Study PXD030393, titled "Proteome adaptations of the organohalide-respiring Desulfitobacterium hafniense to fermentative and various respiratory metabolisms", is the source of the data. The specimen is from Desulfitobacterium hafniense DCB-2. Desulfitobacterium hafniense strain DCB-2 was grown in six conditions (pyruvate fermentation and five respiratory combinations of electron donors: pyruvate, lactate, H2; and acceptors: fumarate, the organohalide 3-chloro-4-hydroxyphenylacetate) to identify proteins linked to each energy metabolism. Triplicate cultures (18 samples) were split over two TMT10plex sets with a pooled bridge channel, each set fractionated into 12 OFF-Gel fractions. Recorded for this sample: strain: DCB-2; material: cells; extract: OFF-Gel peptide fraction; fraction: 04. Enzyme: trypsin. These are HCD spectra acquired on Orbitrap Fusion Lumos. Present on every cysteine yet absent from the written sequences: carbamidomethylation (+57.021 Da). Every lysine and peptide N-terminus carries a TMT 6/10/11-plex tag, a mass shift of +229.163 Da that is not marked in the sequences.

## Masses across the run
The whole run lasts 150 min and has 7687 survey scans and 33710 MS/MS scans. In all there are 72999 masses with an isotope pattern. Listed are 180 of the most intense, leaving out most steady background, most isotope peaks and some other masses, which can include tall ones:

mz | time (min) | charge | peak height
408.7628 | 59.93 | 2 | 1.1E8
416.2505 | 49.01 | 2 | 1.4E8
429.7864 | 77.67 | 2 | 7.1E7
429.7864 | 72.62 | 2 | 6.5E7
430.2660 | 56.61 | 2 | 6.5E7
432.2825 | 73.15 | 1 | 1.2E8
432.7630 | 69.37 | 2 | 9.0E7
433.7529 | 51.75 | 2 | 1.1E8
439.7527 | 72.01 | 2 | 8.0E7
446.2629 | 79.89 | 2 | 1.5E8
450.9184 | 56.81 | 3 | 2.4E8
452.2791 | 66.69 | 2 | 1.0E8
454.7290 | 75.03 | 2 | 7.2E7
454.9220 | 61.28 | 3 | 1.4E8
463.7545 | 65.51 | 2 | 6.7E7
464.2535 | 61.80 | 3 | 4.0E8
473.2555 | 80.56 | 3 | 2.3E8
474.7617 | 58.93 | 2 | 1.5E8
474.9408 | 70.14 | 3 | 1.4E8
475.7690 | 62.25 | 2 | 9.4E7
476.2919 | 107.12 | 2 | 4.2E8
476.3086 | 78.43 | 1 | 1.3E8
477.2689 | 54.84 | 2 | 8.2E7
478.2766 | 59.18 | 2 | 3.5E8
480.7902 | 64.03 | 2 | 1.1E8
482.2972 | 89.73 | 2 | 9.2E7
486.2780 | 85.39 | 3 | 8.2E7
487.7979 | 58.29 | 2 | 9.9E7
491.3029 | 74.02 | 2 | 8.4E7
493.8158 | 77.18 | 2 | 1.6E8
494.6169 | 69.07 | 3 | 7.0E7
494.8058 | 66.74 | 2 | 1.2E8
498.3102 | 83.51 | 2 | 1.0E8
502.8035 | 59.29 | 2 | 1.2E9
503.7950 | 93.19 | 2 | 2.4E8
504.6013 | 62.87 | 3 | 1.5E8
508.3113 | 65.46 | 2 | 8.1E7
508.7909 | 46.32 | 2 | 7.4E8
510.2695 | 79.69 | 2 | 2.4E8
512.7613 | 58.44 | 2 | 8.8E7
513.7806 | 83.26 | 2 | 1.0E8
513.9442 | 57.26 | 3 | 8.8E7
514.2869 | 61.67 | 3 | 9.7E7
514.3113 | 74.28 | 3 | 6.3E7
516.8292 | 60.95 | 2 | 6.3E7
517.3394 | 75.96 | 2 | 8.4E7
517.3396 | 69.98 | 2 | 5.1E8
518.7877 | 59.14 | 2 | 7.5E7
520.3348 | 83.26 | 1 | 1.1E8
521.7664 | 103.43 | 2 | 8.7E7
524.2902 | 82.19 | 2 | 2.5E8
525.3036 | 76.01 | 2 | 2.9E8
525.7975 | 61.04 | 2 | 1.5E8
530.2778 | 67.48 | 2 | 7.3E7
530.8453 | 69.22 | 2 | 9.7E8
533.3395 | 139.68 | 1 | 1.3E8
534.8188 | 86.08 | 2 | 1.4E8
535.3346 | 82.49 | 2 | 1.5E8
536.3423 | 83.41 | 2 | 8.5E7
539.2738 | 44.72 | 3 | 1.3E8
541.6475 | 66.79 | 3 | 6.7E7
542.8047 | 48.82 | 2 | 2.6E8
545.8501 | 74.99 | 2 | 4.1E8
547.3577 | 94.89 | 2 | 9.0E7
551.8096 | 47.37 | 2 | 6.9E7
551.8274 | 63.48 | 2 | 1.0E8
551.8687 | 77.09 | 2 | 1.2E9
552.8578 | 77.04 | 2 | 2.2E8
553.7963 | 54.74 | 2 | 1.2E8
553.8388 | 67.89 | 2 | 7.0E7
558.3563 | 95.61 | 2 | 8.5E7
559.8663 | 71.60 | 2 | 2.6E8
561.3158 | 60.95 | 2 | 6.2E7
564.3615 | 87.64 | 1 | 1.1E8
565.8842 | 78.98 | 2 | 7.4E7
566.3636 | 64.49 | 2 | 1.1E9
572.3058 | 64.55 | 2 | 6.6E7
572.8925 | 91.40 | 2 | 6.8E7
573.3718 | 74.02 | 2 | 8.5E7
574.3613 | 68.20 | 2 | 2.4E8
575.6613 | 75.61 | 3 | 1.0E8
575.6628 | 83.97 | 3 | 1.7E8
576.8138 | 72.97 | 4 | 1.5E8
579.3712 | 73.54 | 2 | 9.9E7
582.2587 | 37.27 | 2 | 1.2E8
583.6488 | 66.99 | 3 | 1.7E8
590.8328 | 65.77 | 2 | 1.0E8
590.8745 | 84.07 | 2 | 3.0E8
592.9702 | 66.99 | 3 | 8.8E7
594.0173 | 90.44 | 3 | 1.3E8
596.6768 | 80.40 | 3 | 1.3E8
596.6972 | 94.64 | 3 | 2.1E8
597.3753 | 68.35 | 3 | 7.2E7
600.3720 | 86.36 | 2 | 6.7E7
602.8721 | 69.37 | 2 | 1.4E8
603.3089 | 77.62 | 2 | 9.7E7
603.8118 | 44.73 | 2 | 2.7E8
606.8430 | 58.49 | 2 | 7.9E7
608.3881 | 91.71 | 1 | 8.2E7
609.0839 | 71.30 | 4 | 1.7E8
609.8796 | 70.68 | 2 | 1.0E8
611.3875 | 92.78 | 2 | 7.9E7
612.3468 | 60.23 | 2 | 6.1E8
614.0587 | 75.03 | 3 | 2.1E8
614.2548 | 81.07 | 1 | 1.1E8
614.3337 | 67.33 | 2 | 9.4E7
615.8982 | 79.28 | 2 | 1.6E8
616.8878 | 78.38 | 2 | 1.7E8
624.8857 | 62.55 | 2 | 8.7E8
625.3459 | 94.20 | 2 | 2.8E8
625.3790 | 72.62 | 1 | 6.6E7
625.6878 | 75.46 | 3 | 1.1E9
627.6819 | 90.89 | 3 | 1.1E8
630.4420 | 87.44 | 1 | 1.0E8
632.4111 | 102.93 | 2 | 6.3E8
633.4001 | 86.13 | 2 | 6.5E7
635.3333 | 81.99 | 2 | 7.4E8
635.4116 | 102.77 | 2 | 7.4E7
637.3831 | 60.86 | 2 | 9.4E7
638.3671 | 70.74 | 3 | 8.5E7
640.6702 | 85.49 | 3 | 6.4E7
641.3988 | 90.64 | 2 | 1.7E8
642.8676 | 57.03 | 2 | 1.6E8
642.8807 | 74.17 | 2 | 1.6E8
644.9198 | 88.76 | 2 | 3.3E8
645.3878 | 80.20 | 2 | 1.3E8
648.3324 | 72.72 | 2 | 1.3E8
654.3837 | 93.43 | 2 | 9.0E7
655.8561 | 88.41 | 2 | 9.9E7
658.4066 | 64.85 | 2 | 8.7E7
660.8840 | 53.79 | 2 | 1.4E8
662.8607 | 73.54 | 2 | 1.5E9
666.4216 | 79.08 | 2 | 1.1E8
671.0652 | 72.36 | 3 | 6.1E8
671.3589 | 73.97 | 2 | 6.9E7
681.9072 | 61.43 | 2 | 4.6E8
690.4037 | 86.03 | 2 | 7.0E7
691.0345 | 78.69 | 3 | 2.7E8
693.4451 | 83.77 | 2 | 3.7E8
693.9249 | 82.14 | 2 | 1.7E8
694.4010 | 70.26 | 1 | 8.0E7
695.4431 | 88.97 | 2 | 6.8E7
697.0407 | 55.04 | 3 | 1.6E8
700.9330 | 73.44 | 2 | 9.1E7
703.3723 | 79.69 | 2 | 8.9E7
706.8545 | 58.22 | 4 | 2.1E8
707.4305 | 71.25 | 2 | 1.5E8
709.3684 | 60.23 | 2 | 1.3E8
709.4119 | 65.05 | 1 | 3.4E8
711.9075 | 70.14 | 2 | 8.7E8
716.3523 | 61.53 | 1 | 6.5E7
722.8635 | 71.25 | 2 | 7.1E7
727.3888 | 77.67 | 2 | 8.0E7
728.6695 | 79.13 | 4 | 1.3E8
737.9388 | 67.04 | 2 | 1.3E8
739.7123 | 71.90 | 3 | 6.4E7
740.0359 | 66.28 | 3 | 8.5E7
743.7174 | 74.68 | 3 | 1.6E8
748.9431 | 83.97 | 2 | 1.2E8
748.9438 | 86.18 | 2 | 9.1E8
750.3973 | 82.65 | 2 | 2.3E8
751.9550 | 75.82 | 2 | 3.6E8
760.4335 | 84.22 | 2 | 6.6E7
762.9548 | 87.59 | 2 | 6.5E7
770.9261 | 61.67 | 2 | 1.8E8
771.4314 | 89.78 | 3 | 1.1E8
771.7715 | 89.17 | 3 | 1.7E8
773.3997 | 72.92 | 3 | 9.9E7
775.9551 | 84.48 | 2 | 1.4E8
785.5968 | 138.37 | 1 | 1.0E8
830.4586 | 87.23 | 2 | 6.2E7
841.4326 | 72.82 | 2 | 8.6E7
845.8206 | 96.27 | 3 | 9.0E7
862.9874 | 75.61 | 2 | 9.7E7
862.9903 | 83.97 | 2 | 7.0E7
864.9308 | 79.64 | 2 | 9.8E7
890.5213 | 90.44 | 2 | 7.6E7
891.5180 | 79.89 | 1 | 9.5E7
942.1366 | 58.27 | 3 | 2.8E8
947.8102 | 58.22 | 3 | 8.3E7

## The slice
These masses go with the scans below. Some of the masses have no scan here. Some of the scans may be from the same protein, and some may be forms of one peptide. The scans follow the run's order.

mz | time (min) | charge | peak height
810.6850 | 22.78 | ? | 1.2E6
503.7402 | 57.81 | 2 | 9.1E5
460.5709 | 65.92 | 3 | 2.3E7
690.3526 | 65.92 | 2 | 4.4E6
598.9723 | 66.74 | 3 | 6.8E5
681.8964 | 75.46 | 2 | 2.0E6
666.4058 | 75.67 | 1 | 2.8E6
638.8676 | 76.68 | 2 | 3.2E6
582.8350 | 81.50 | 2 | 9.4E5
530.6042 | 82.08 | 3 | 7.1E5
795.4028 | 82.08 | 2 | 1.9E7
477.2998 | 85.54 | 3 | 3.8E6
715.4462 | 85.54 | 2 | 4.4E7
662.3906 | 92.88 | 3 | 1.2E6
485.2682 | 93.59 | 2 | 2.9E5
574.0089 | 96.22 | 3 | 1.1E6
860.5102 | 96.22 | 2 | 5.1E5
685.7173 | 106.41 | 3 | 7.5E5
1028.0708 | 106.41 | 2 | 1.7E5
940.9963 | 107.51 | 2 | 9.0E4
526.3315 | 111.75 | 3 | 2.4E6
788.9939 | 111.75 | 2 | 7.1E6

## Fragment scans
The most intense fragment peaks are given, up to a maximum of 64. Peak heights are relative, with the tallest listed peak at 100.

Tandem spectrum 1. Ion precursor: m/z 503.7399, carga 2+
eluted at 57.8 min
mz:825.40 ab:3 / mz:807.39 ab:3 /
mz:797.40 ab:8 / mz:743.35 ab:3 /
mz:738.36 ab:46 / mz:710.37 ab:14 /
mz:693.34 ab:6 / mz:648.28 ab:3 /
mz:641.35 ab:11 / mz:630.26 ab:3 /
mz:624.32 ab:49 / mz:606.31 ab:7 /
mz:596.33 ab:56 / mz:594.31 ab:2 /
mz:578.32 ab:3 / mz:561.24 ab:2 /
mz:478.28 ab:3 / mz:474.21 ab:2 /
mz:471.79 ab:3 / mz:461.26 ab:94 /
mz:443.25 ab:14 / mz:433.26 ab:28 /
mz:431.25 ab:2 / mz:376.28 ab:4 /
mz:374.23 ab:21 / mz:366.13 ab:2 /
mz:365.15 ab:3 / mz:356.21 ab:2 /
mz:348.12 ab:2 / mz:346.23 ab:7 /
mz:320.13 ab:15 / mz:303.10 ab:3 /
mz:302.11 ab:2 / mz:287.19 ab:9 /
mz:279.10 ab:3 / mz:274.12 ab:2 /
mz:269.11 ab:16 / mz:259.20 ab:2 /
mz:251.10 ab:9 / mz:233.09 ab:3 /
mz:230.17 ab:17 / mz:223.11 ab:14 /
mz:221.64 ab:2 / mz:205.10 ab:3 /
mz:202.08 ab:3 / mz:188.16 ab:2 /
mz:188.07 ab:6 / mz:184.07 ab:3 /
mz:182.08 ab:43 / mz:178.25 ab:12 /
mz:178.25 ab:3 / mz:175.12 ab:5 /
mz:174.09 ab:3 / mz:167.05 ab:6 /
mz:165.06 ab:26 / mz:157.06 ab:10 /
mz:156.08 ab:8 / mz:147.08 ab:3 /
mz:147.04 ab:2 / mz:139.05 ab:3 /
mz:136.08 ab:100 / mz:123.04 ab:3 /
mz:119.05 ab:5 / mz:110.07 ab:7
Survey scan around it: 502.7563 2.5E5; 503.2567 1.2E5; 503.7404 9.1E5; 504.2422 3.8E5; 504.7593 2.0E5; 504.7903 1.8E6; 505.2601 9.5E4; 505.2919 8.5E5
Putative peptide: GSSYNSY, confident, 99%
Source protein: Beta-lactamase domain protein (Dhaf_1187, B8G130)
Annotation:
- imm Y, 136.08
- int. NS-CO, 174.09
- y1+, 182.08
- int. NS-H2O, 184.07
- int. NS, 202.08
- cleaved tag, 230.17
- y2-H2O+, 251.10
- a1+, 259.20
- y2+, 269.11
- b1+, 287.19
- a2+, 346.23
- b2-H2O+, 356.21
- y3-H2O+, 365.15
- y3-NH3+, 366.13
- b2+, 374.23
- a3+, 433.26
- b3-H2O+, 443.25
- b3+, 461.26
- a4+, 596.33
- b4-H2O+, 606.31
- b4+, 624.32
- a5+, 710.37
- b5+, 738.36
- a6+, 797.40
- b6-H2O+, 807.39
- b6+, 825.40

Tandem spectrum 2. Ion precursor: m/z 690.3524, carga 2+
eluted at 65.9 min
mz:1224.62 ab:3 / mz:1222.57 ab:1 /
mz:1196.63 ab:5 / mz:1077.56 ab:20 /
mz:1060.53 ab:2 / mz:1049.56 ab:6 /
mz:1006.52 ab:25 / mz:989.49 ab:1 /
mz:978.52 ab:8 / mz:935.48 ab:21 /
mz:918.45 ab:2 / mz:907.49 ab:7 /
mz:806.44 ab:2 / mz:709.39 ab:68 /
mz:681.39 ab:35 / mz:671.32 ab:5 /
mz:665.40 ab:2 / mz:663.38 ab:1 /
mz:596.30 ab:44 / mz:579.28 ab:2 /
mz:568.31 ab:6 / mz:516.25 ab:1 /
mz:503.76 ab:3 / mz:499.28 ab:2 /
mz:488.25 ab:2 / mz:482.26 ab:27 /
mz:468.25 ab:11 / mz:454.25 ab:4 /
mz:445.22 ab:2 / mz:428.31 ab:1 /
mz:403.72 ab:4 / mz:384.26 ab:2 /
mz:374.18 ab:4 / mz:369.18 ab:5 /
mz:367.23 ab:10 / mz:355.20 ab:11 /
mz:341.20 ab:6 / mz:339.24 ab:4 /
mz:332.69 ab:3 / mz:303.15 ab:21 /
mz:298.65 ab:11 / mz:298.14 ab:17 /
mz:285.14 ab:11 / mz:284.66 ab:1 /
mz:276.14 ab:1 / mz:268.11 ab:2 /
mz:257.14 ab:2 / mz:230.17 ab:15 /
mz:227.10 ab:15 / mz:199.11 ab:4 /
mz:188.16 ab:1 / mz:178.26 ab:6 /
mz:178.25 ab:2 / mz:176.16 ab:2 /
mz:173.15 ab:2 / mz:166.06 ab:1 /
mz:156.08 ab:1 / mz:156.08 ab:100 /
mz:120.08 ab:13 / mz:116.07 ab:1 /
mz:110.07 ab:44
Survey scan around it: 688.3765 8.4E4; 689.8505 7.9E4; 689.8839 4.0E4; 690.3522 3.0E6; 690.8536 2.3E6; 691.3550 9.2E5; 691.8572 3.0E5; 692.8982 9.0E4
Putative peptide: HDNLPEAAFH, confident, 99%
Source protein: ATP synthase subunit beta (atpD, B8FZ34)
Annotation:
- imm H, 110.07
- imm F, 120.08
- y1+, 156.08
- int. PE-CO, 199.11
- int. PE, 227.10
- cleaved tag, 230.17
- y2-H2O+, 285.14
- int. PEA, 298.14
- y2+, 303.15
- a1+, 339.24
- b1+, 367.23
- int. PEAA, 369.18
- y3+, 374.18
- b5++, 403.72
- y4+, 445.22
- b6++, 468.25
- b2+, 482.26
- b7++, 503.76
- int. PEAAF, 516.25
- a3+, 568.31
- b3-NH3+, 579.28
- b3+, 596.30
- y6+, 671.32
- a4+, 681.39
- b4+, 709.39
- b5+, 806.44
- a6+, 907.49
- b6-NH3+, 918.45
- b6+, 935.48
- a7+, 978.52
- b7-NH3+, 989.49
- b7+, 1006.52
- a8+, 1049.56
- b8-NH3+, 1060.53
- b8+, 1077.56
- a9+, 1196.63
- b9+, 1224.62

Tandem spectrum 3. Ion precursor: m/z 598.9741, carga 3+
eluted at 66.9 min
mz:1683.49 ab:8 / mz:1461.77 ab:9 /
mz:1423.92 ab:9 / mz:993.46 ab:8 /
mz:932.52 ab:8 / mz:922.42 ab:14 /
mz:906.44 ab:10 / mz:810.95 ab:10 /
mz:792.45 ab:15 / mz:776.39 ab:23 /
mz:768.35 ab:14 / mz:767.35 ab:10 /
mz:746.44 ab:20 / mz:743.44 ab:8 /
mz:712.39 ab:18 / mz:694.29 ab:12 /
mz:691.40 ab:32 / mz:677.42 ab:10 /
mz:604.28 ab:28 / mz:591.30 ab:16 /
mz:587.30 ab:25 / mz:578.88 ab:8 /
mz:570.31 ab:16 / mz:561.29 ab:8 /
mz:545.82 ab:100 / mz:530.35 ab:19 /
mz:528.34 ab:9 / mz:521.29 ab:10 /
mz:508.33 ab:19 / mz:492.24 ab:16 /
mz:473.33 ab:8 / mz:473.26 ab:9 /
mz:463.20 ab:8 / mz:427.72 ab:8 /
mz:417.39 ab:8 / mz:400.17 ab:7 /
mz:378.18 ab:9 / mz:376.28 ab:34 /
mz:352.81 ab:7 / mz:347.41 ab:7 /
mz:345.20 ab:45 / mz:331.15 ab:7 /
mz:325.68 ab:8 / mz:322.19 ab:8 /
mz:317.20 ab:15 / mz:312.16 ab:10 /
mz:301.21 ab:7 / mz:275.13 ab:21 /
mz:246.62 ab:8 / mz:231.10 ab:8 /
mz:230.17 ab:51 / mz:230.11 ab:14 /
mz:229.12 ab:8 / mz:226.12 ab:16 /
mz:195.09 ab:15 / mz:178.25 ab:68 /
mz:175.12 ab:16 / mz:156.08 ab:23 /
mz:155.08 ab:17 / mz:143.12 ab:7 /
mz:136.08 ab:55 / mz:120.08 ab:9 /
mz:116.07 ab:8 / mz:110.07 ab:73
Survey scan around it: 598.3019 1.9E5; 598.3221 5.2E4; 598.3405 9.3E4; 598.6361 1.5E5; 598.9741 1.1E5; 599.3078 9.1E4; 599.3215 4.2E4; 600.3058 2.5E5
Putative peptide: no reliable match

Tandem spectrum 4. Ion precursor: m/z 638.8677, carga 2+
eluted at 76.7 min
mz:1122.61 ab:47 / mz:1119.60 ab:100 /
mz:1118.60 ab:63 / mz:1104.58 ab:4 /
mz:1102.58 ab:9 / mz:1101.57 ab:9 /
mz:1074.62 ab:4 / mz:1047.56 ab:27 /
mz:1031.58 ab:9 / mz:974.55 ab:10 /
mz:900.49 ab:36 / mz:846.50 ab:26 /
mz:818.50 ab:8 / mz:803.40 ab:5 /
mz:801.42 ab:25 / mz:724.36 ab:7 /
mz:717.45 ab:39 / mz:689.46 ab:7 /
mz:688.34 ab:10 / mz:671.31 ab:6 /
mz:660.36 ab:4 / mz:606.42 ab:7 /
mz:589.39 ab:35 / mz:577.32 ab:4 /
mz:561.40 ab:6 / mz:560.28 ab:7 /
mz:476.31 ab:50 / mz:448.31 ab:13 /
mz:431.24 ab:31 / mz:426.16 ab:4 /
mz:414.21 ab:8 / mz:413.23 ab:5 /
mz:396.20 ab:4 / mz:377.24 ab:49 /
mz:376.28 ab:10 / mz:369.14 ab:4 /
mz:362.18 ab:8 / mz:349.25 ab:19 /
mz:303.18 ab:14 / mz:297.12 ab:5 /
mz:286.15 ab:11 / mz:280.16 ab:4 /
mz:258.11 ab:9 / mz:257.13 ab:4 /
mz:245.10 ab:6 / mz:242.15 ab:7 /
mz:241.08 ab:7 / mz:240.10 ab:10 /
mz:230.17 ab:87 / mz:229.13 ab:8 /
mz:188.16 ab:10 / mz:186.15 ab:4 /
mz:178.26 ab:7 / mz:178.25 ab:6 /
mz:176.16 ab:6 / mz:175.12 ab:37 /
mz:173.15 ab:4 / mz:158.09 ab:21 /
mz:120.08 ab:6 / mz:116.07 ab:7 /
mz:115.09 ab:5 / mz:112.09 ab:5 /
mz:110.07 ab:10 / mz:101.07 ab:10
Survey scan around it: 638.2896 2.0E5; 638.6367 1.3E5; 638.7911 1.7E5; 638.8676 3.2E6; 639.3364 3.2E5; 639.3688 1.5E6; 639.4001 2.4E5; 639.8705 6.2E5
Putative peptide: FVLQEQGAR, confident, 99%
Source protein: Glycine--tRNA ligase beta subunit (glyS, B8FUJ0)
Annotation:
- imm Q, 101.07
- imm R-NH3, 112.09
- imm F, 120.08
- y1-NH3+, 158.09
- y1+, 175.12
- y2-NH3+, 229.13
- cleaved tag, 230.17
- int. QE-H2O, 240.10
- int. LQ, 242.15
- int. QGA, 257.13
- int. QE, 258.11
- y3-NH3+, 286.15
- y3+, 303.18
- a1+, 349.25
- b1+, 377.24
- y4-H2O+, 413.23
- y4-NH3+, 414.21
- y4+, 431.24
- a2+, 448.31
- b2+, 476.31
- y5+, 560.28
- a3+, 561.40
- b3+, 589.39
- y6-NH3+, 671.31
- y6+, 688.34
- a4+, 689.46
- b4+, 717.45
- y7+, 801.42
- a5+, 818.50
- b5+, 846.50
- y8+, 900.49
- b6+, 974.55
- b7+, 1031.58

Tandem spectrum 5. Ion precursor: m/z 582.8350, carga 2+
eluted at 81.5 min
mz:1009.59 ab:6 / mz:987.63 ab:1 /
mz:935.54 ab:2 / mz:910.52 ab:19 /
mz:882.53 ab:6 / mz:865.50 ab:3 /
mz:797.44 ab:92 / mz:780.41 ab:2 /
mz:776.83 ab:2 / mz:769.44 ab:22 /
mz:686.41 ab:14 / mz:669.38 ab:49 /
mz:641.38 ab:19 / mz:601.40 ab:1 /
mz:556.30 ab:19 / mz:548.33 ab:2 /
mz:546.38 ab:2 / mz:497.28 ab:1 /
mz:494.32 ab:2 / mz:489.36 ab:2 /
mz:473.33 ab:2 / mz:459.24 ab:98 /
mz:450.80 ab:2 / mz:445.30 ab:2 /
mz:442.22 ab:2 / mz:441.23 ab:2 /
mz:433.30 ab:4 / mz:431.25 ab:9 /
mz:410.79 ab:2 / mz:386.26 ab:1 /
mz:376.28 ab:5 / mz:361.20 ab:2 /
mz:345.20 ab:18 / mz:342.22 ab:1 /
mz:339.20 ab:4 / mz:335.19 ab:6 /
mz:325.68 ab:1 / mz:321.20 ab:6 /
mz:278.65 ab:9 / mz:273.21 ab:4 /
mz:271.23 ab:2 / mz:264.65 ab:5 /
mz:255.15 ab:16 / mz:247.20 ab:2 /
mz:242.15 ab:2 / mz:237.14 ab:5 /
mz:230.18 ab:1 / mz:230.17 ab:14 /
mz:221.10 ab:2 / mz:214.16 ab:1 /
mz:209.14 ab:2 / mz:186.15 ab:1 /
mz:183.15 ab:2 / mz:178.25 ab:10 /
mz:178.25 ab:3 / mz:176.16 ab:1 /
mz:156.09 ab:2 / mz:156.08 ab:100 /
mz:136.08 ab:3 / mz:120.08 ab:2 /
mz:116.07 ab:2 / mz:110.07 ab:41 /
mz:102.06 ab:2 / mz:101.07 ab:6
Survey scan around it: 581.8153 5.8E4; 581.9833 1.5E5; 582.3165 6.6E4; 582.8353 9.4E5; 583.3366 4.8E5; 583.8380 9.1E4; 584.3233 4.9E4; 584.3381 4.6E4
Putative peptide: DNPLQIVH, confident, 99%
Source protein: Beta-lactamase domain protein (Dhaf_1187, B8G130)
Annotation:
- imm Q, 101.07
- imm H, 110.07
- y1+, 156.08
- int. LQ-CO, 214.16
- cleaved tag, 230.17
- y2-H2O+, 237.14
- int. LQ, 242.15
- y2+, 255.15
- int. PLQ, 339.20
- b1+, 345.20
- a2+, 431.25
- b2-H2O+, 441.23
- b2-NH3+, 442.22
- b2+, 459.24
- b3+, 556.30
- a4+, 641.38
- b4+, 669.38
- a5+, 769.44
- b5-NH3+, 780.41
- b5+, 797.44
- a6+, 882.53
- b6+, 910.52
- b7+, 1009.59

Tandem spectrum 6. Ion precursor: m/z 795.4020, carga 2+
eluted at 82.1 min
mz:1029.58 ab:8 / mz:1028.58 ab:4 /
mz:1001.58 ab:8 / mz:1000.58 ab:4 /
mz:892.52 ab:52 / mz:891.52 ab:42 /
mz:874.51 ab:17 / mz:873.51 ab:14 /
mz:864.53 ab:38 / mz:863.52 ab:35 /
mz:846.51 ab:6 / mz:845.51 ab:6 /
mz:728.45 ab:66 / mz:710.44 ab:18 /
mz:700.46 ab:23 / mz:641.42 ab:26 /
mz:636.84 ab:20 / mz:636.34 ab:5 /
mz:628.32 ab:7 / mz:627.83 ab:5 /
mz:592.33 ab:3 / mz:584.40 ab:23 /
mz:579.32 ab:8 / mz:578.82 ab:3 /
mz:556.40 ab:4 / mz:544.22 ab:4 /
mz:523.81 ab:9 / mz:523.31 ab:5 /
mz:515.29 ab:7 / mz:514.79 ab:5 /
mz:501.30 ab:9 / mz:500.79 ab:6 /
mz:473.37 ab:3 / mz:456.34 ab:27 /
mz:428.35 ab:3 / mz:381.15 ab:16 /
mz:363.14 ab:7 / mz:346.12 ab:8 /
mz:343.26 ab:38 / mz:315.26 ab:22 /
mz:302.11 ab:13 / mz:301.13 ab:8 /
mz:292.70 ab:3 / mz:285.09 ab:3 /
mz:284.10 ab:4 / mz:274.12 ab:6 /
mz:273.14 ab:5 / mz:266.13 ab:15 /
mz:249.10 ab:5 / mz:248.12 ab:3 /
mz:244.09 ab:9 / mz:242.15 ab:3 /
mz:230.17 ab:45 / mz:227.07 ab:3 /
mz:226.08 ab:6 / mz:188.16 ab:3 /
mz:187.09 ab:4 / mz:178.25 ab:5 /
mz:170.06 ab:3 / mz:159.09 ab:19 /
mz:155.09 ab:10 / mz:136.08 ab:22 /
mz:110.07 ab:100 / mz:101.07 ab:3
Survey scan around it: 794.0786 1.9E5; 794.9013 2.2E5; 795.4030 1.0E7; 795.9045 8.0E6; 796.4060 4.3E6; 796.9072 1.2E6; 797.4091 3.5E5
Putative peptide: ILQGSYHQDWN, confident, 99%
Source protein: Beta-lactamase domain protein (Dhaf_1187, B8G130)
Annotation:
- imm Q, 101.07
- imm H, 110.07
- imm Y, 136.08
- imm W, 159.09
- cleaved tag, 230.17
- int. LQ, 242.15
- int. QD, 244.09
- int. HQ, 266.13
- y2-H2O+, 301.13
- y2-NH3+, 302.11
- a1+, 315.26
- b1+, 343.26
- int. HQD, 381.15
- a2+, 428.35
- b2+, 456.34
- b7++, 514.79
- b7++ M+1, 515.29
- y4-H2O+, 544.22
- a3+, 556.40
- b8++, 578.82
- b3+, 584.40
- b9-NH3++, 627.83
- b9-NH3++ M+1, 628.32
- b9++, 636.34
- b4+, 641.42
- a5+, 700.46
- b5-H2O+, 710.44
- b5+, 728.45
- a6+, 863.52
- a6+ M+1, 864.53
- b6-H2O+, 873.51
- b6+, 891.52
- a7+, 1000.58
- b7+, 1028.58

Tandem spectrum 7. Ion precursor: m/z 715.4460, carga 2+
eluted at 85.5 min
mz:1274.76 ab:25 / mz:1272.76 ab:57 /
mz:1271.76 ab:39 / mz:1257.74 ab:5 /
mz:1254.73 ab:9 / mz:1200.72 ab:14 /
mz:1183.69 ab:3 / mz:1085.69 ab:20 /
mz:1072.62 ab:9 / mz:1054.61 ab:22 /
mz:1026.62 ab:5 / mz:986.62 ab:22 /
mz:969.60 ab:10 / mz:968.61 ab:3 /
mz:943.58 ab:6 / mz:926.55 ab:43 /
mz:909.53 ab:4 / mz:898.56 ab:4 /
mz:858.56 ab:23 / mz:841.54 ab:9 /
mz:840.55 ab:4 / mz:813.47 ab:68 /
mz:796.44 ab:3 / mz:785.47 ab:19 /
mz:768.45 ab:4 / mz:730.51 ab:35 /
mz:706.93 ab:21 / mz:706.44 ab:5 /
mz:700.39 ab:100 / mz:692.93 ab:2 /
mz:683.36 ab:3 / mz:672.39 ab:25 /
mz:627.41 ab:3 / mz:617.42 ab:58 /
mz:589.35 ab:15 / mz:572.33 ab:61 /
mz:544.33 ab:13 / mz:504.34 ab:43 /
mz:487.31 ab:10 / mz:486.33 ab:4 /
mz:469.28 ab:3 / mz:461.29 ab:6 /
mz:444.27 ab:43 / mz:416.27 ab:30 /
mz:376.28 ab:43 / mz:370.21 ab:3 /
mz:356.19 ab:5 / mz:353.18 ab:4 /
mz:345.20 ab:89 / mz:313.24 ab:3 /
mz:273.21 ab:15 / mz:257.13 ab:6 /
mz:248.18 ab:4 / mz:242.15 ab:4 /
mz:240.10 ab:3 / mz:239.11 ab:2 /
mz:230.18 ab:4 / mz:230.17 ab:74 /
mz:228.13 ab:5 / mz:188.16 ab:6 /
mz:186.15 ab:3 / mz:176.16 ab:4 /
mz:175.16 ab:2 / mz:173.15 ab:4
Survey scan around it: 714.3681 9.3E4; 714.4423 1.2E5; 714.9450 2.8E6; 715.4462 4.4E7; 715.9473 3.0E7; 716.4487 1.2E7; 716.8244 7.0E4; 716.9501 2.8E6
Putative peptide: DVQQILQK, confident, 99%
Source protein: ATP synthase subunit beta (atpD, B8FZ34)
Annotation:
- int. VQ, 228.13
- cleaved tag, 230.17
- int. QI, 242.15
- int. QQ, 257.13
- b1+, 345.20
- int. VQQ, 356.19
- int. QQI, 370.21
- y1+, 376.28
- a2+, 416.27
- b2+, 444.27
- int. VQQI, 469.28
- y2-H2O+, 486.33
- y2-NH3+, 487.31
- y2+, 504.34
- a3+, 544.33
- b3+, 572.33
- y3+, 617.42
- a4+, 672.39
- b4-NH3+, 683.36
- b4+, 700.39
- prec-H2O++, 706.44
- prec-NH3++, 706.93
- y4+, 730.51
- a5+, 785.47
- b5-NH3+, 796.44
- b5+, 813.47
- y5-NH3+, 841.54
- y5+, 858.56
- a6+, 898.56
- b6-NH3+, 909.53
- b6+, 926.55
- y6-NH3+, 969.60
- y6+, 986.62
- a7+, 1026.62
- b7+, 1054.61
- y7+, 1085.69

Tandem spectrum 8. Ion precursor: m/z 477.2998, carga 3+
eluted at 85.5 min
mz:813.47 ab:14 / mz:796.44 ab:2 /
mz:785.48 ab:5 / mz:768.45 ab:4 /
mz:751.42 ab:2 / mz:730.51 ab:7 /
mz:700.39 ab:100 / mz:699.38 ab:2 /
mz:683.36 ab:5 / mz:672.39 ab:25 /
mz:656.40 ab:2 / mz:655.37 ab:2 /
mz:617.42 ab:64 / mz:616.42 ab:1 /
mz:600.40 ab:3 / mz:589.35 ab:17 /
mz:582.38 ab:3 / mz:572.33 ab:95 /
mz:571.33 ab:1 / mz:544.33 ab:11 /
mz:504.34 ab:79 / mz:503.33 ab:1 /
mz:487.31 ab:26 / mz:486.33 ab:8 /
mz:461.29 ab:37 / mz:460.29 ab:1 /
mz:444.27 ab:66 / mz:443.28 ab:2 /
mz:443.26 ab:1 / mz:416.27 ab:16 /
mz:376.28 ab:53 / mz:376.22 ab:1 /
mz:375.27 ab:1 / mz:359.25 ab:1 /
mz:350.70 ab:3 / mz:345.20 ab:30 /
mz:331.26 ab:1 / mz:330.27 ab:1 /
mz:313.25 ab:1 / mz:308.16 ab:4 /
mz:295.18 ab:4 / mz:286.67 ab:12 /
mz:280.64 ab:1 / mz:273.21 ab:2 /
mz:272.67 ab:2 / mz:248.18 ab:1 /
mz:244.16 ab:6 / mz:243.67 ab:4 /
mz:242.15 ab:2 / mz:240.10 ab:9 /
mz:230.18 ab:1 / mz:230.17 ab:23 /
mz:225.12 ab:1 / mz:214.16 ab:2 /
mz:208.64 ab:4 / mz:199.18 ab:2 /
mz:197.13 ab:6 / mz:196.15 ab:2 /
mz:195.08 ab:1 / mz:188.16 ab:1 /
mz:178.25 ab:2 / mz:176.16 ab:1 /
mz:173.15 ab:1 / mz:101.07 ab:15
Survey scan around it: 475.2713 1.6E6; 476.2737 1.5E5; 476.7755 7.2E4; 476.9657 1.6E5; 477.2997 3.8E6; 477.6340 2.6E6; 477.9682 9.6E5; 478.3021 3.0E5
The same neutral mass as scan 7, at another charge and at about the same time. The peaks in common include that scan's b2+, b3+, b4+, b5+, y1+, y2+, y3+ and y4+.
Putative peptide: DVQQILQK, confident, 99%
Source protein: ATP synthase subunit beta (atpD, B8FZ34)
Annotation:
- imm Q, 101.07
- int. QI-CO, 214.16
- cleaved tag, 230.17
- int. QI, 242.15
- y2-NH3++, 244.16
- b1+, 345.20
- y1-NH3+, 359.25
- y1+, 376.28
- a2+, 416.27
- b2+, 444.27
- y2-H2O+, 486.33
- y2-NH3+, 487.31
- y2+, 504.34
- a3+, 544.33
- b3+, 572.33
- y3-NH3+, 600.40
- y3+, 617.42
- a4+, 672.39
- b4-NH3+, 683.36
- b4+, 700.39
- y4+, 730.51
- a5+, 785.48
- b5-NH3+, 796.44
- b5+, 813.47

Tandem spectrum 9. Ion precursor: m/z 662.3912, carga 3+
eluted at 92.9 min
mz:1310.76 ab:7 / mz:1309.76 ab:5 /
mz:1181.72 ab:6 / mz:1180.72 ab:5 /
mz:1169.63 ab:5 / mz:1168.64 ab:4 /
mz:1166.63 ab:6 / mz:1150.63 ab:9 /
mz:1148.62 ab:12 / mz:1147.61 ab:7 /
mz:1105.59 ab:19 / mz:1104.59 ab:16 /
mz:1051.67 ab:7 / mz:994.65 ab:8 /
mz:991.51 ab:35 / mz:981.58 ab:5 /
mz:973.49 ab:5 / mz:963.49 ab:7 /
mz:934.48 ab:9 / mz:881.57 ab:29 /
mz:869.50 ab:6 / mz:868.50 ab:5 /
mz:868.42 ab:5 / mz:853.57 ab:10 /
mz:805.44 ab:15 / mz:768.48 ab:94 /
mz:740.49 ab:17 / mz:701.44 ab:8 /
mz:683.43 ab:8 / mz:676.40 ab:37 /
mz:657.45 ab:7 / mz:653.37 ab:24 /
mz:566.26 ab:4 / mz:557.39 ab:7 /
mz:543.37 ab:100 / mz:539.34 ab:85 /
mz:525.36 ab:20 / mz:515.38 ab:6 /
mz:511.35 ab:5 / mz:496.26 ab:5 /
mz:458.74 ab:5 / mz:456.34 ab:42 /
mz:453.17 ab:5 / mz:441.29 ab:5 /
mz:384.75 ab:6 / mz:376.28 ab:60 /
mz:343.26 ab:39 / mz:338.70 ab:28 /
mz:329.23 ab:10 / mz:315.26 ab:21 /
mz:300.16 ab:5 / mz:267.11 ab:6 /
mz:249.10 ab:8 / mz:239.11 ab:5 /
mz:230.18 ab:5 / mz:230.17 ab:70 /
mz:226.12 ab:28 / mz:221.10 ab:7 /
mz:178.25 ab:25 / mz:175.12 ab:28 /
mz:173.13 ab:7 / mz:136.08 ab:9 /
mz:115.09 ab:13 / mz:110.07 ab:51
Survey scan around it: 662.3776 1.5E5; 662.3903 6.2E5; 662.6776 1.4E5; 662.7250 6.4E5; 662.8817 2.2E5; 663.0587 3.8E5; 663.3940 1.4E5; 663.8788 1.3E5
Putative peptide: ILSPQILGEEHYK, possible, 50%; alternatively ILSPQIIGEEHYK, possible, 50%
Source protein: ATP synthase subunit beta (atpD, B8FZ34)
Annotation, taking the likeliest candidate:
- imm H, 110.07
- imm Y, 136.08
- int. PQ, 226.12
- cleaved tag, 230.17
- int. EH-CO, 239.11
- int. EH-H2O, 249.10
- int. EH, 267.11
- int. LGE, 300.16
- a1+, 315.26
- y3++, 338.70
- b1+, 343.26
- y1+, 376.28
- int. GEEH, 453.17
- b2+, 456.34
- y5-H2O++, 458.74
- y6++, 496.26
- a3+, 515.38
- b3-H2O+, 525.36
- y2+, 539.34
- b3+, 543.37
- y3+, 676.40
- a5+, 740.49
- b5+, 768.48
- y4+, 805.44
- a6+, 853.57
- b6+, 881.57
- y5+, 934.48
- y6-H2O+, 973.49
- y6+, 991.51
- b7+, 994.65
- b8+, 1051.67
- y7+, 1104.59
- y7+ M+1, 1105.59
- b9+, 1180.72
- b9+ M+1, 1181.72
- b10+, 1309.76
- b10+ M+1, 1310.76

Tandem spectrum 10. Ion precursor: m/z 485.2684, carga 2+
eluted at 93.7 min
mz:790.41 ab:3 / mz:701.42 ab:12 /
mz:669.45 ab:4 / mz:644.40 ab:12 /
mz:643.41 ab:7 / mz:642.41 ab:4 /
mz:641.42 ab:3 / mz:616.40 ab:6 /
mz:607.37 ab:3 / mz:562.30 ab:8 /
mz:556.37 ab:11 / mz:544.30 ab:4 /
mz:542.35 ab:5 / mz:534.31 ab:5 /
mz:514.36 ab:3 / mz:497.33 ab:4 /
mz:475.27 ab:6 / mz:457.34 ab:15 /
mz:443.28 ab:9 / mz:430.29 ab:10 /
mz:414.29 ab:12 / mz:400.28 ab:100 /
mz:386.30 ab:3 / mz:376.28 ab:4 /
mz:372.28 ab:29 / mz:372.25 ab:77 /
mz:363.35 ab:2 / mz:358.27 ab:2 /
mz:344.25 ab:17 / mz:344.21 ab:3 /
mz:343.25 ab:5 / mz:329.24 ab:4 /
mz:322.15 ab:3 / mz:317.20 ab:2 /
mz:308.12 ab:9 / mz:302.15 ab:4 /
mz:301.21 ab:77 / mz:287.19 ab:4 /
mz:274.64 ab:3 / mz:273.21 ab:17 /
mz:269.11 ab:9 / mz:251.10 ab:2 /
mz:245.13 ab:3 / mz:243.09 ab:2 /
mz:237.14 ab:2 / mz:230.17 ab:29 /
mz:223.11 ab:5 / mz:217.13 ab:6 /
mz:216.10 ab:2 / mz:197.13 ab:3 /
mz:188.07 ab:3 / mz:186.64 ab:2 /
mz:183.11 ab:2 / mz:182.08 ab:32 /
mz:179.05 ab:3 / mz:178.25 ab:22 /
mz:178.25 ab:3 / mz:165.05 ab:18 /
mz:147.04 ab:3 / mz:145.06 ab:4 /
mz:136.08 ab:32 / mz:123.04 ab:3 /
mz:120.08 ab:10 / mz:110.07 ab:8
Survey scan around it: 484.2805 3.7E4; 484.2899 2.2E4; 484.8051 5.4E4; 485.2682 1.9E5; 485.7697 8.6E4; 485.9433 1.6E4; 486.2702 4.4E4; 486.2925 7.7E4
Putative peptide: AVPFGSY, confident, 98%
Source protein: Beta-lactamase domain protein (Dhaf_1187, B8G130)
Annotation:
- imm F, 120.08
- imm Y, 136.08
- int. GS, 145.06
- y1+, 182.08
- int. VP, 197.13
- int. PF-CO, 217.13
- cleaved tag, 230.17
- int. PF, 245.13
- y2-H2O+, 251.10
- y2+, 269.11
- a1+, 273.21
- b1+, 301.21
- int. PFG, 302.15
- y3-H2O+, 308.12
- a2+, 372.28
- b2+, 400.28
- b3+, 497.33
- a4+, 616.40
- b4+, 644.40
- b5+, 701.42

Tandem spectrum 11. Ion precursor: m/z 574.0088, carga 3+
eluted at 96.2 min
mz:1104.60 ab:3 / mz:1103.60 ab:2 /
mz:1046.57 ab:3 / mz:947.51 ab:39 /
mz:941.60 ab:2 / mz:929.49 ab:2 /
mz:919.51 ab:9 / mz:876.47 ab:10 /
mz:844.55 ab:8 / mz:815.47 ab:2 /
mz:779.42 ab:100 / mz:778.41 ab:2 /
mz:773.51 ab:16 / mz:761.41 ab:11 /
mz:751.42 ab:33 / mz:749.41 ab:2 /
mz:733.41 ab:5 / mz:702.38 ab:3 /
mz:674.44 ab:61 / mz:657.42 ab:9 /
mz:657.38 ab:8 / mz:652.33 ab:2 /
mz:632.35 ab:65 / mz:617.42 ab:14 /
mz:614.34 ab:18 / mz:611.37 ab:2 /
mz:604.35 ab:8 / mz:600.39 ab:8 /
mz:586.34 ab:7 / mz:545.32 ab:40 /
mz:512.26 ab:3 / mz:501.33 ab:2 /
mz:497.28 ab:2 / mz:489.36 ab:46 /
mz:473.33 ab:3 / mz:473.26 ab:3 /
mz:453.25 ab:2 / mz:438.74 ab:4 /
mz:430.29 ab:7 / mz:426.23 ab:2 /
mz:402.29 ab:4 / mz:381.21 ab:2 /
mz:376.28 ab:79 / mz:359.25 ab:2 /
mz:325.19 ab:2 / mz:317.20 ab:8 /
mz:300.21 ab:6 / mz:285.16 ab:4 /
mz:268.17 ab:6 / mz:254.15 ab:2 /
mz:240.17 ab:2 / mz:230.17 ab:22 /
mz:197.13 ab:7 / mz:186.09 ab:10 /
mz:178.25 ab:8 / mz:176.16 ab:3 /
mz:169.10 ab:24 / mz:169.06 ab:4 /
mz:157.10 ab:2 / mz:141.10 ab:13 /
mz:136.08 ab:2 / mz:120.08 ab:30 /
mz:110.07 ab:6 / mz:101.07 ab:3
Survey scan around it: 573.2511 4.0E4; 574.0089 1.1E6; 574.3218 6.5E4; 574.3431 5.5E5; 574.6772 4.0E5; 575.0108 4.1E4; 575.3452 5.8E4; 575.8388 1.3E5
Putative peptide: SIDSFPAVGQIK, confident, 99%
Source protein: Uncharacterized protein (Dhaf_2778, B8FX83)
Annotation:
- imm Q, 101.07
- imm F, 120.08
- int. PA-CO, 141.10
- int. VG, 157.10
- int. PA, 169.10
- int. GQ, 186.09
- cleaved tag, 230.17
- int. PAV, 268.17
- int. VGQ, 285.16
- b1+, 317.20
- int. PAVG, 325.19
- y1-NH3+, 359.25
- y1+, 376.28
- a2+, 402.29
- b2+, 430.29
- int. PAVGQ, 453.25
- y2+, 489.36
- b3+, 545.32
- y3-NH3+, 600.39
- a4+, 604.35
- b4-H2O+, 614.34
- y3+, 617.42
- b4+, 632.35
- y4-NH3+, 657.42
- y4+, 674.44
- a5+, 751.42
- b5-H2O+, 761.41
- y5+, 773.51
- b5+, 779.42
- y6+, 844.55
- b6+, 876.47
- a7+, 919.51
- b7-H2O+, 929.49
- y7+, 941.60
- b7+, 947.51
- b8+, 1046.57
- b9+, 1103.60

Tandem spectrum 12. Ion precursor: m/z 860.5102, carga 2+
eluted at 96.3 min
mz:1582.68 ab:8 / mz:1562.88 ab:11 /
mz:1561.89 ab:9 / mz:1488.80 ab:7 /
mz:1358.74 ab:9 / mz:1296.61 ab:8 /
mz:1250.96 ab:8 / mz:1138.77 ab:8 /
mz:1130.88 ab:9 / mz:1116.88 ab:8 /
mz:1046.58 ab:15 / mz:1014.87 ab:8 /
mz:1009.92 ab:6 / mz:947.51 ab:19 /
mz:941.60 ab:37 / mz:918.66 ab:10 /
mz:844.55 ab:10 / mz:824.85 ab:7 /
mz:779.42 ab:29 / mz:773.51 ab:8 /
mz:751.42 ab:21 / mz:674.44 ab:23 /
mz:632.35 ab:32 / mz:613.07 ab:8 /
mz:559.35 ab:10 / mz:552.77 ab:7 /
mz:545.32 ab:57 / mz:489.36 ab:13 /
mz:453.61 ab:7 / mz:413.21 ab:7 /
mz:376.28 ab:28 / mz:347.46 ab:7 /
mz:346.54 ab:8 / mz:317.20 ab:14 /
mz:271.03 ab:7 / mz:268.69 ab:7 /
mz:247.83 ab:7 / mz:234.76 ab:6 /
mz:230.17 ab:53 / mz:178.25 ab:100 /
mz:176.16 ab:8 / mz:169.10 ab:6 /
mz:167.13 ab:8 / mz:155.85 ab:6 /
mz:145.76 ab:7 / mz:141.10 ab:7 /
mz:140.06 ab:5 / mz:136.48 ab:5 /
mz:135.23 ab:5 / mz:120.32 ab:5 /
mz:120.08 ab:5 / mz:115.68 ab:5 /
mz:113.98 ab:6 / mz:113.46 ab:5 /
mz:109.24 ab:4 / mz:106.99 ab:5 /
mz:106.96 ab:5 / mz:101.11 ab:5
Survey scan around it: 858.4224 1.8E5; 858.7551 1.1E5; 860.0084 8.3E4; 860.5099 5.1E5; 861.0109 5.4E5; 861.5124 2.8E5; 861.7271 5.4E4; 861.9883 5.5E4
The same neutral mass as scan 11, at another charge and at about the same time. The peaks in common include that scan's b7+, b8+, y1+, y2+, y4+, y5+, y6+ and y7+.
Putative peptide: SIDSFPAVGQIK, confident, 99%
Source protein: Uncharacterized protein (Dhaf_2778, B8FX83)
Annotation:
- imm F, 120.08
- cleaved tag, 230.17
- b1+, 317.20
- y1+, 376.28
- y2+, 489.36
- b3+, 545.32
- b4+, 632.35
- y4+, 674.44
- a5+, 751.42
- y5+, 773.51
- b5+, 779.42
- y6+, 844.55
- y7+, 941.60
- b7+, 947.51
- b8+, 1046.58

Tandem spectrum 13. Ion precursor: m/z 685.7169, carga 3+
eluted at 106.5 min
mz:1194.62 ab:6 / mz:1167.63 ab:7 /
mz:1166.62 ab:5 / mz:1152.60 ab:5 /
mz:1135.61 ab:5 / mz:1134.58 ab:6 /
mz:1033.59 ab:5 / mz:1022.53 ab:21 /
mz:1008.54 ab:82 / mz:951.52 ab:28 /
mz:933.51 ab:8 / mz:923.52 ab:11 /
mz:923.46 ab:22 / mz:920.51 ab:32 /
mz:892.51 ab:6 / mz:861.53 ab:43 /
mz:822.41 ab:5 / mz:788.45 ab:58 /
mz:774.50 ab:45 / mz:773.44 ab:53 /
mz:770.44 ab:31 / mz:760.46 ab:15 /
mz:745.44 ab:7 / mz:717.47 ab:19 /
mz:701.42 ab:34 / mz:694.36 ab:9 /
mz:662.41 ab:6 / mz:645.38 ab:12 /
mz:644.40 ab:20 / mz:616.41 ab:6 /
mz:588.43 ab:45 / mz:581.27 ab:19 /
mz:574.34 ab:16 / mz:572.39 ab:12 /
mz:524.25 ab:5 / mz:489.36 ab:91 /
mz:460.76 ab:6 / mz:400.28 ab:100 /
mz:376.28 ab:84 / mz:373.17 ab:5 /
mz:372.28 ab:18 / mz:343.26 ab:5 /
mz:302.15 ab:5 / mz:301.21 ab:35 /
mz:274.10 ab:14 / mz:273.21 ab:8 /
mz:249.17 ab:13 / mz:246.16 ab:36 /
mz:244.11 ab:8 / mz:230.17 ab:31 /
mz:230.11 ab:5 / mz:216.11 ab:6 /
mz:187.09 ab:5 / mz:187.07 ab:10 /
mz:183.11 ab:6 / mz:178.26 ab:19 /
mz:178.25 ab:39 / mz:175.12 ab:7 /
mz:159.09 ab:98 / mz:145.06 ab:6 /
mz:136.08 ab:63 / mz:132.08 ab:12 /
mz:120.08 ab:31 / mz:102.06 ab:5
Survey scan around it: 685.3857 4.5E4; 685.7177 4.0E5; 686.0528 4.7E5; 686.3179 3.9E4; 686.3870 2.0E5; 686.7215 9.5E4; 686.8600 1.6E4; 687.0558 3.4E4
Compared with scan 10, the neutral mass is about 1085.61 Da heavier. Recurring here: scan 10's b1+, b2+, b4+ and b5+.
Putative peptide: AVPFGSYGWSGEVIK, confident, 99%
Source protein: Beta-lactamase domain protein (Dhaf_1187, B8G130)
Annotation:
- imm E, 102.06
- imm F, 120.08
- imm Y, 136.08
- int. GS, 145.06
- imm W, 159.09
- int. GE, 187.07
- int. GW-CO, 216.11
- cleaved tag, 230.17
- int. GW, 244.11
- a1+, 273.21
- int. SGE, 274.10
- b1+, 301.21
- int. PFG, 302.15
- a2+, 372.28
- int. SGEV, 373.17
- y1+, 376.28
- b2+, 400.28
- y2+, 489.36
- y3+, 588.43
- a4+, 616.41
- b4+, 644.40
- b5+, 701.42
- y4+, 717.47
- a6+, 760.46
- b6-H2O+, 770.44
- y5+, 774.50
- b6+, 788.45
- y6+, 861.53
- a7+, 923.52
- b7-H2O+, 933.51
- b7+, 951.52
- b8+, 1008.54
- a9+, 1166.62
- b9+, 1194.62
Probably co-isolated: VTSGAQFIVTQLGYDAR, charge 3, m/z 685.71; its peaks: y1+ 175.12, y2+ 246.16, y4+ 524.25, b4+ 574.34, y5+ 581.27, b5+ 645.38, y6+ 694.36, b6+ 773.44, y7+ 822.41, b7+ 920.51, y8+ 923.46, y9+ 1022.53, b8+ 1033.59

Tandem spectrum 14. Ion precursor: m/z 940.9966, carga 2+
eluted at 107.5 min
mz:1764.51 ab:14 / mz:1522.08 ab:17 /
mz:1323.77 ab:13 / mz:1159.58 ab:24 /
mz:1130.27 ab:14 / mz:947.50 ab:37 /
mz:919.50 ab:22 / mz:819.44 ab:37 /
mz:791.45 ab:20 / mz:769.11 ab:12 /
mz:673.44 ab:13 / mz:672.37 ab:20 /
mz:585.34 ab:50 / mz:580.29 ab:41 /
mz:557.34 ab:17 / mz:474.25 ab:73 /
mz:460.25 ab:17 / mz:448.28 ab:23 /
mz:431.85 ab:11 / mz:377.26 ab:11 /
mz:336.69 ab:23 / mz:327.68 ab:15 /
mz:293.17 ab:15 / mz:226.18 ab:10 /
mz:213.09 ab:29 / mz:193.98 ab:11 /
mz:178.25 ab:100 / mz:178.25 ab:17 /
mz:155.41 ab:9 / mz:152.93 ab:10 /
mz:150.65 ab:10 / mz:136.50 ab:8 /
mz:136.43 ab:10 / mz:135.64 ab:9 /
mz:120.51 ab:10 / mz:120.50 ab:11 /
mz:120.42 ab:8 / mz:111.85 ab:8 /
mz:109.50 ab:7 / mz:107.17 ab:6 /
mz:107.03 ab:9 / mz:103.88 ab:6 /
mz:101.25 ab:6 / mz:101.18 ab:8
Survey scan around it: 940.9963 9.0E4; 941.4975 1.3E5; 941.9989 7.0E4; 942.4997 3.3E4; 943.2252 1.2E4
Putative peptide: AFHSFQPDIVGITGY, likely, 80%
Source protein: Cobalamin B12-binding domain protein (Dhaf_0906, B8FY82), if the peptide is right
Annotation:
- b2+, 448.28
- a3+, 557.34
- b8++, 580.29
- b3+, 585.34
- b4+, 672.37
- a5+, 791.45
- b5+, 819.44
- a6+, 919.50
- b6+, 947.50
- b8+, 1159.58

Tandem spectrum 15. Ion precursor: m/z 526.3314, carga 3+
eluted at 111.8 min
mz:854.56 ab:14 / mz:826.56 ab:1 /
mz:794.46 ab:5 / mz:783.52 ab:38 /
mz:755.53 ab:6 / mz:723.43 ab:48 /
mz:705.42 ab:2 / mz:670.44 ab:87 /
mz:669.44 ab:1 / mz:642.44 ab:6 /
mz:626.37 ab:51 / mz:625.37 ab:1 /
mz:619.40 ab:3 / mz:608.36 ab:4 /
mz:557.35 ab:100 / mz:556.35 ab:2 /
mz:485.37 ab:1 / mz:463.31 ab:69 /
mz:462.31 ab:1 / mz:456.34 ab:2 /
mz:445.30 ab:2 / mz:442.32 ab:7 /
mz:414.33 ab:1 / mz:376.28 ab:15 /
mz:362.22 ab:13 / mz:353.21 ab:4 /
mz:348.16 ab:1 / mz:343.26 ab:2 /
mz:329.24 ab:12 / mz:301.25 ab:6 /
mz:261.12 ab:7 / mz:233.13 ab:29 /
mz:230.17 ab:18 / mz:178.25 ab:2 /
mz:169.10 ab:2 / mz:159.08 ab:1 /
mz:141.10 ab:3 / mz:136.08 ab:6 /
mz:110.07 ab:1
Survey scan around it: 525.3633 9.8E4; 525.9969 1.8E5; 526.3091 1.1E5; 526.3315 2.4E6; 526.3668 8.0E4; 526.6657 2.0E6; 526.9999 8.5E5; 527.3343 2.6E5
Putative peptide: VIDLLAPYSK, confident, 99%
Source protein: ATP synthase subunit beta (atpD, B8FZ34)
Annotation:
- imm Y, 136.08
- int. AP-CO, 141.10
- int. AP, 169.10
- cleaved tag, 230.17
- int. PY-CO, 233.13
- int. PY, 261.12
- a1+, 301.25
- b1+, 329.24
- int. PYS, 348.16
- y4-H2O++, 353.21
- y4++, 362.22
- y1+, 376.28
- a2+, 414.33
- b2+, 442.32
- y2-H2O+, 445.30
- y2+, 463.31
- b3+, 557.35
- y3-H2O+, 608.36
- y3+, 626.37
- a4+, 642.44
- b4+, 670.44
- y4-H2O+, 705.42
- y4+, 723.43
- a5+, 755.53
- b5+, 783.52
- y5+, 794.46
- a6+, 826.56
- b6+, 854.56

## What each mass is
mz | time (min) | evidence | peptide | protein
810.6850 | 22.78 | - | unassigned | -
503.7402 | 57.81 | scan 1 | GSSYNSY | Beta-lactamase domain protein (B8G130)
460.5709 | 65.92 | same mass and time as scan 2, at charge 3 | HDNLPEAAFH | atpD
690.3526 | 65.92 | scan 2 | HDNLPEAAFH | atpD
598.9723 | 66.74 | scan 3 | unassigned | -
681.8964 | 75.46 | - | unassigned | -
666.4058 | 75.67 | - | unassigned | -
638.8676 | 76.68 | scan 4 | FVLQEQGAR | glyS
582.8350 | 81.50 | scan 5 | DNPLQIVH | Beta-lactamase domain protein (B8G130)
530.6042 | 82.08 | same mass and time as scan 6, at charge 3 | ILQGSYHQDWN | Beta-lactamase domain protein (B8G130)
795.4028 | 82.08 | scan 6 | ILQGSYHQDWN | Beta-lactamase domain protein (B8G130)
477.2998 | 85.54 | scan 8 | DVQQILQK | atpD
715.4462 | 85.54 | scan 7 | DVQQILQK | atpD
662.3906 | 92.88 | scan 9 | ILSPQILGEEHYK (I or L uncertain) | atpD
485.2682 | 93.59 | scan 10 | AVPFGSY | Beta-lactamase domain protein (B8G130)
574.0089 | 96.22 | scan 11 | SIDSFPAVGQIK | Uncharacterized protein (B8FX83)
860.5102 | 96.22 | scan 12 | SIDSFPAVGQIK | Uncharacterized protein (B8FX83)
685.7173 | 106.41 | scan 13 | AVPFGSYGWSGEVIK | Beta-lactamase domain protein (B8G130)
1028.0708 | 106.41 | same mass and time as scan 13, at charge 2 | AVPFGSYGWSGEVIK | Beta-lactamase domain protein (B8G130)
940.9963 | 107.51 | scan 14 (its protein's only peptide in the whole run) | AFHSFQPDIVGITGY (uncertain) | Cobalamin B12-binding domain protein (B8FY82), if the peptide is right (rests on one peptide)
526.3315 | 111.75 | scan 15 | VIDLLAPYSK | atpD
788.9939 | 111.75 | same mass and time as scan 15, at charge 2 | VIDLLAPYSK | atpD

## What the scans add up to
- Scans 1, 5, 6, 10 and 13: 5 peptides of Beta-lactamase domain protein (Dhaf_1187, B8G130). These scans cover residues 32-38, 109-119, 231-238 and 338-352 of its 396 residues.
- Scans 2, 7, 8, 9 and 15: 4 peptides of ATP synthase subunit beta (atpD, B8FZ34). These scans cover residues 135-144, 347-359, 363-370 and 439-448 of its 465 residues.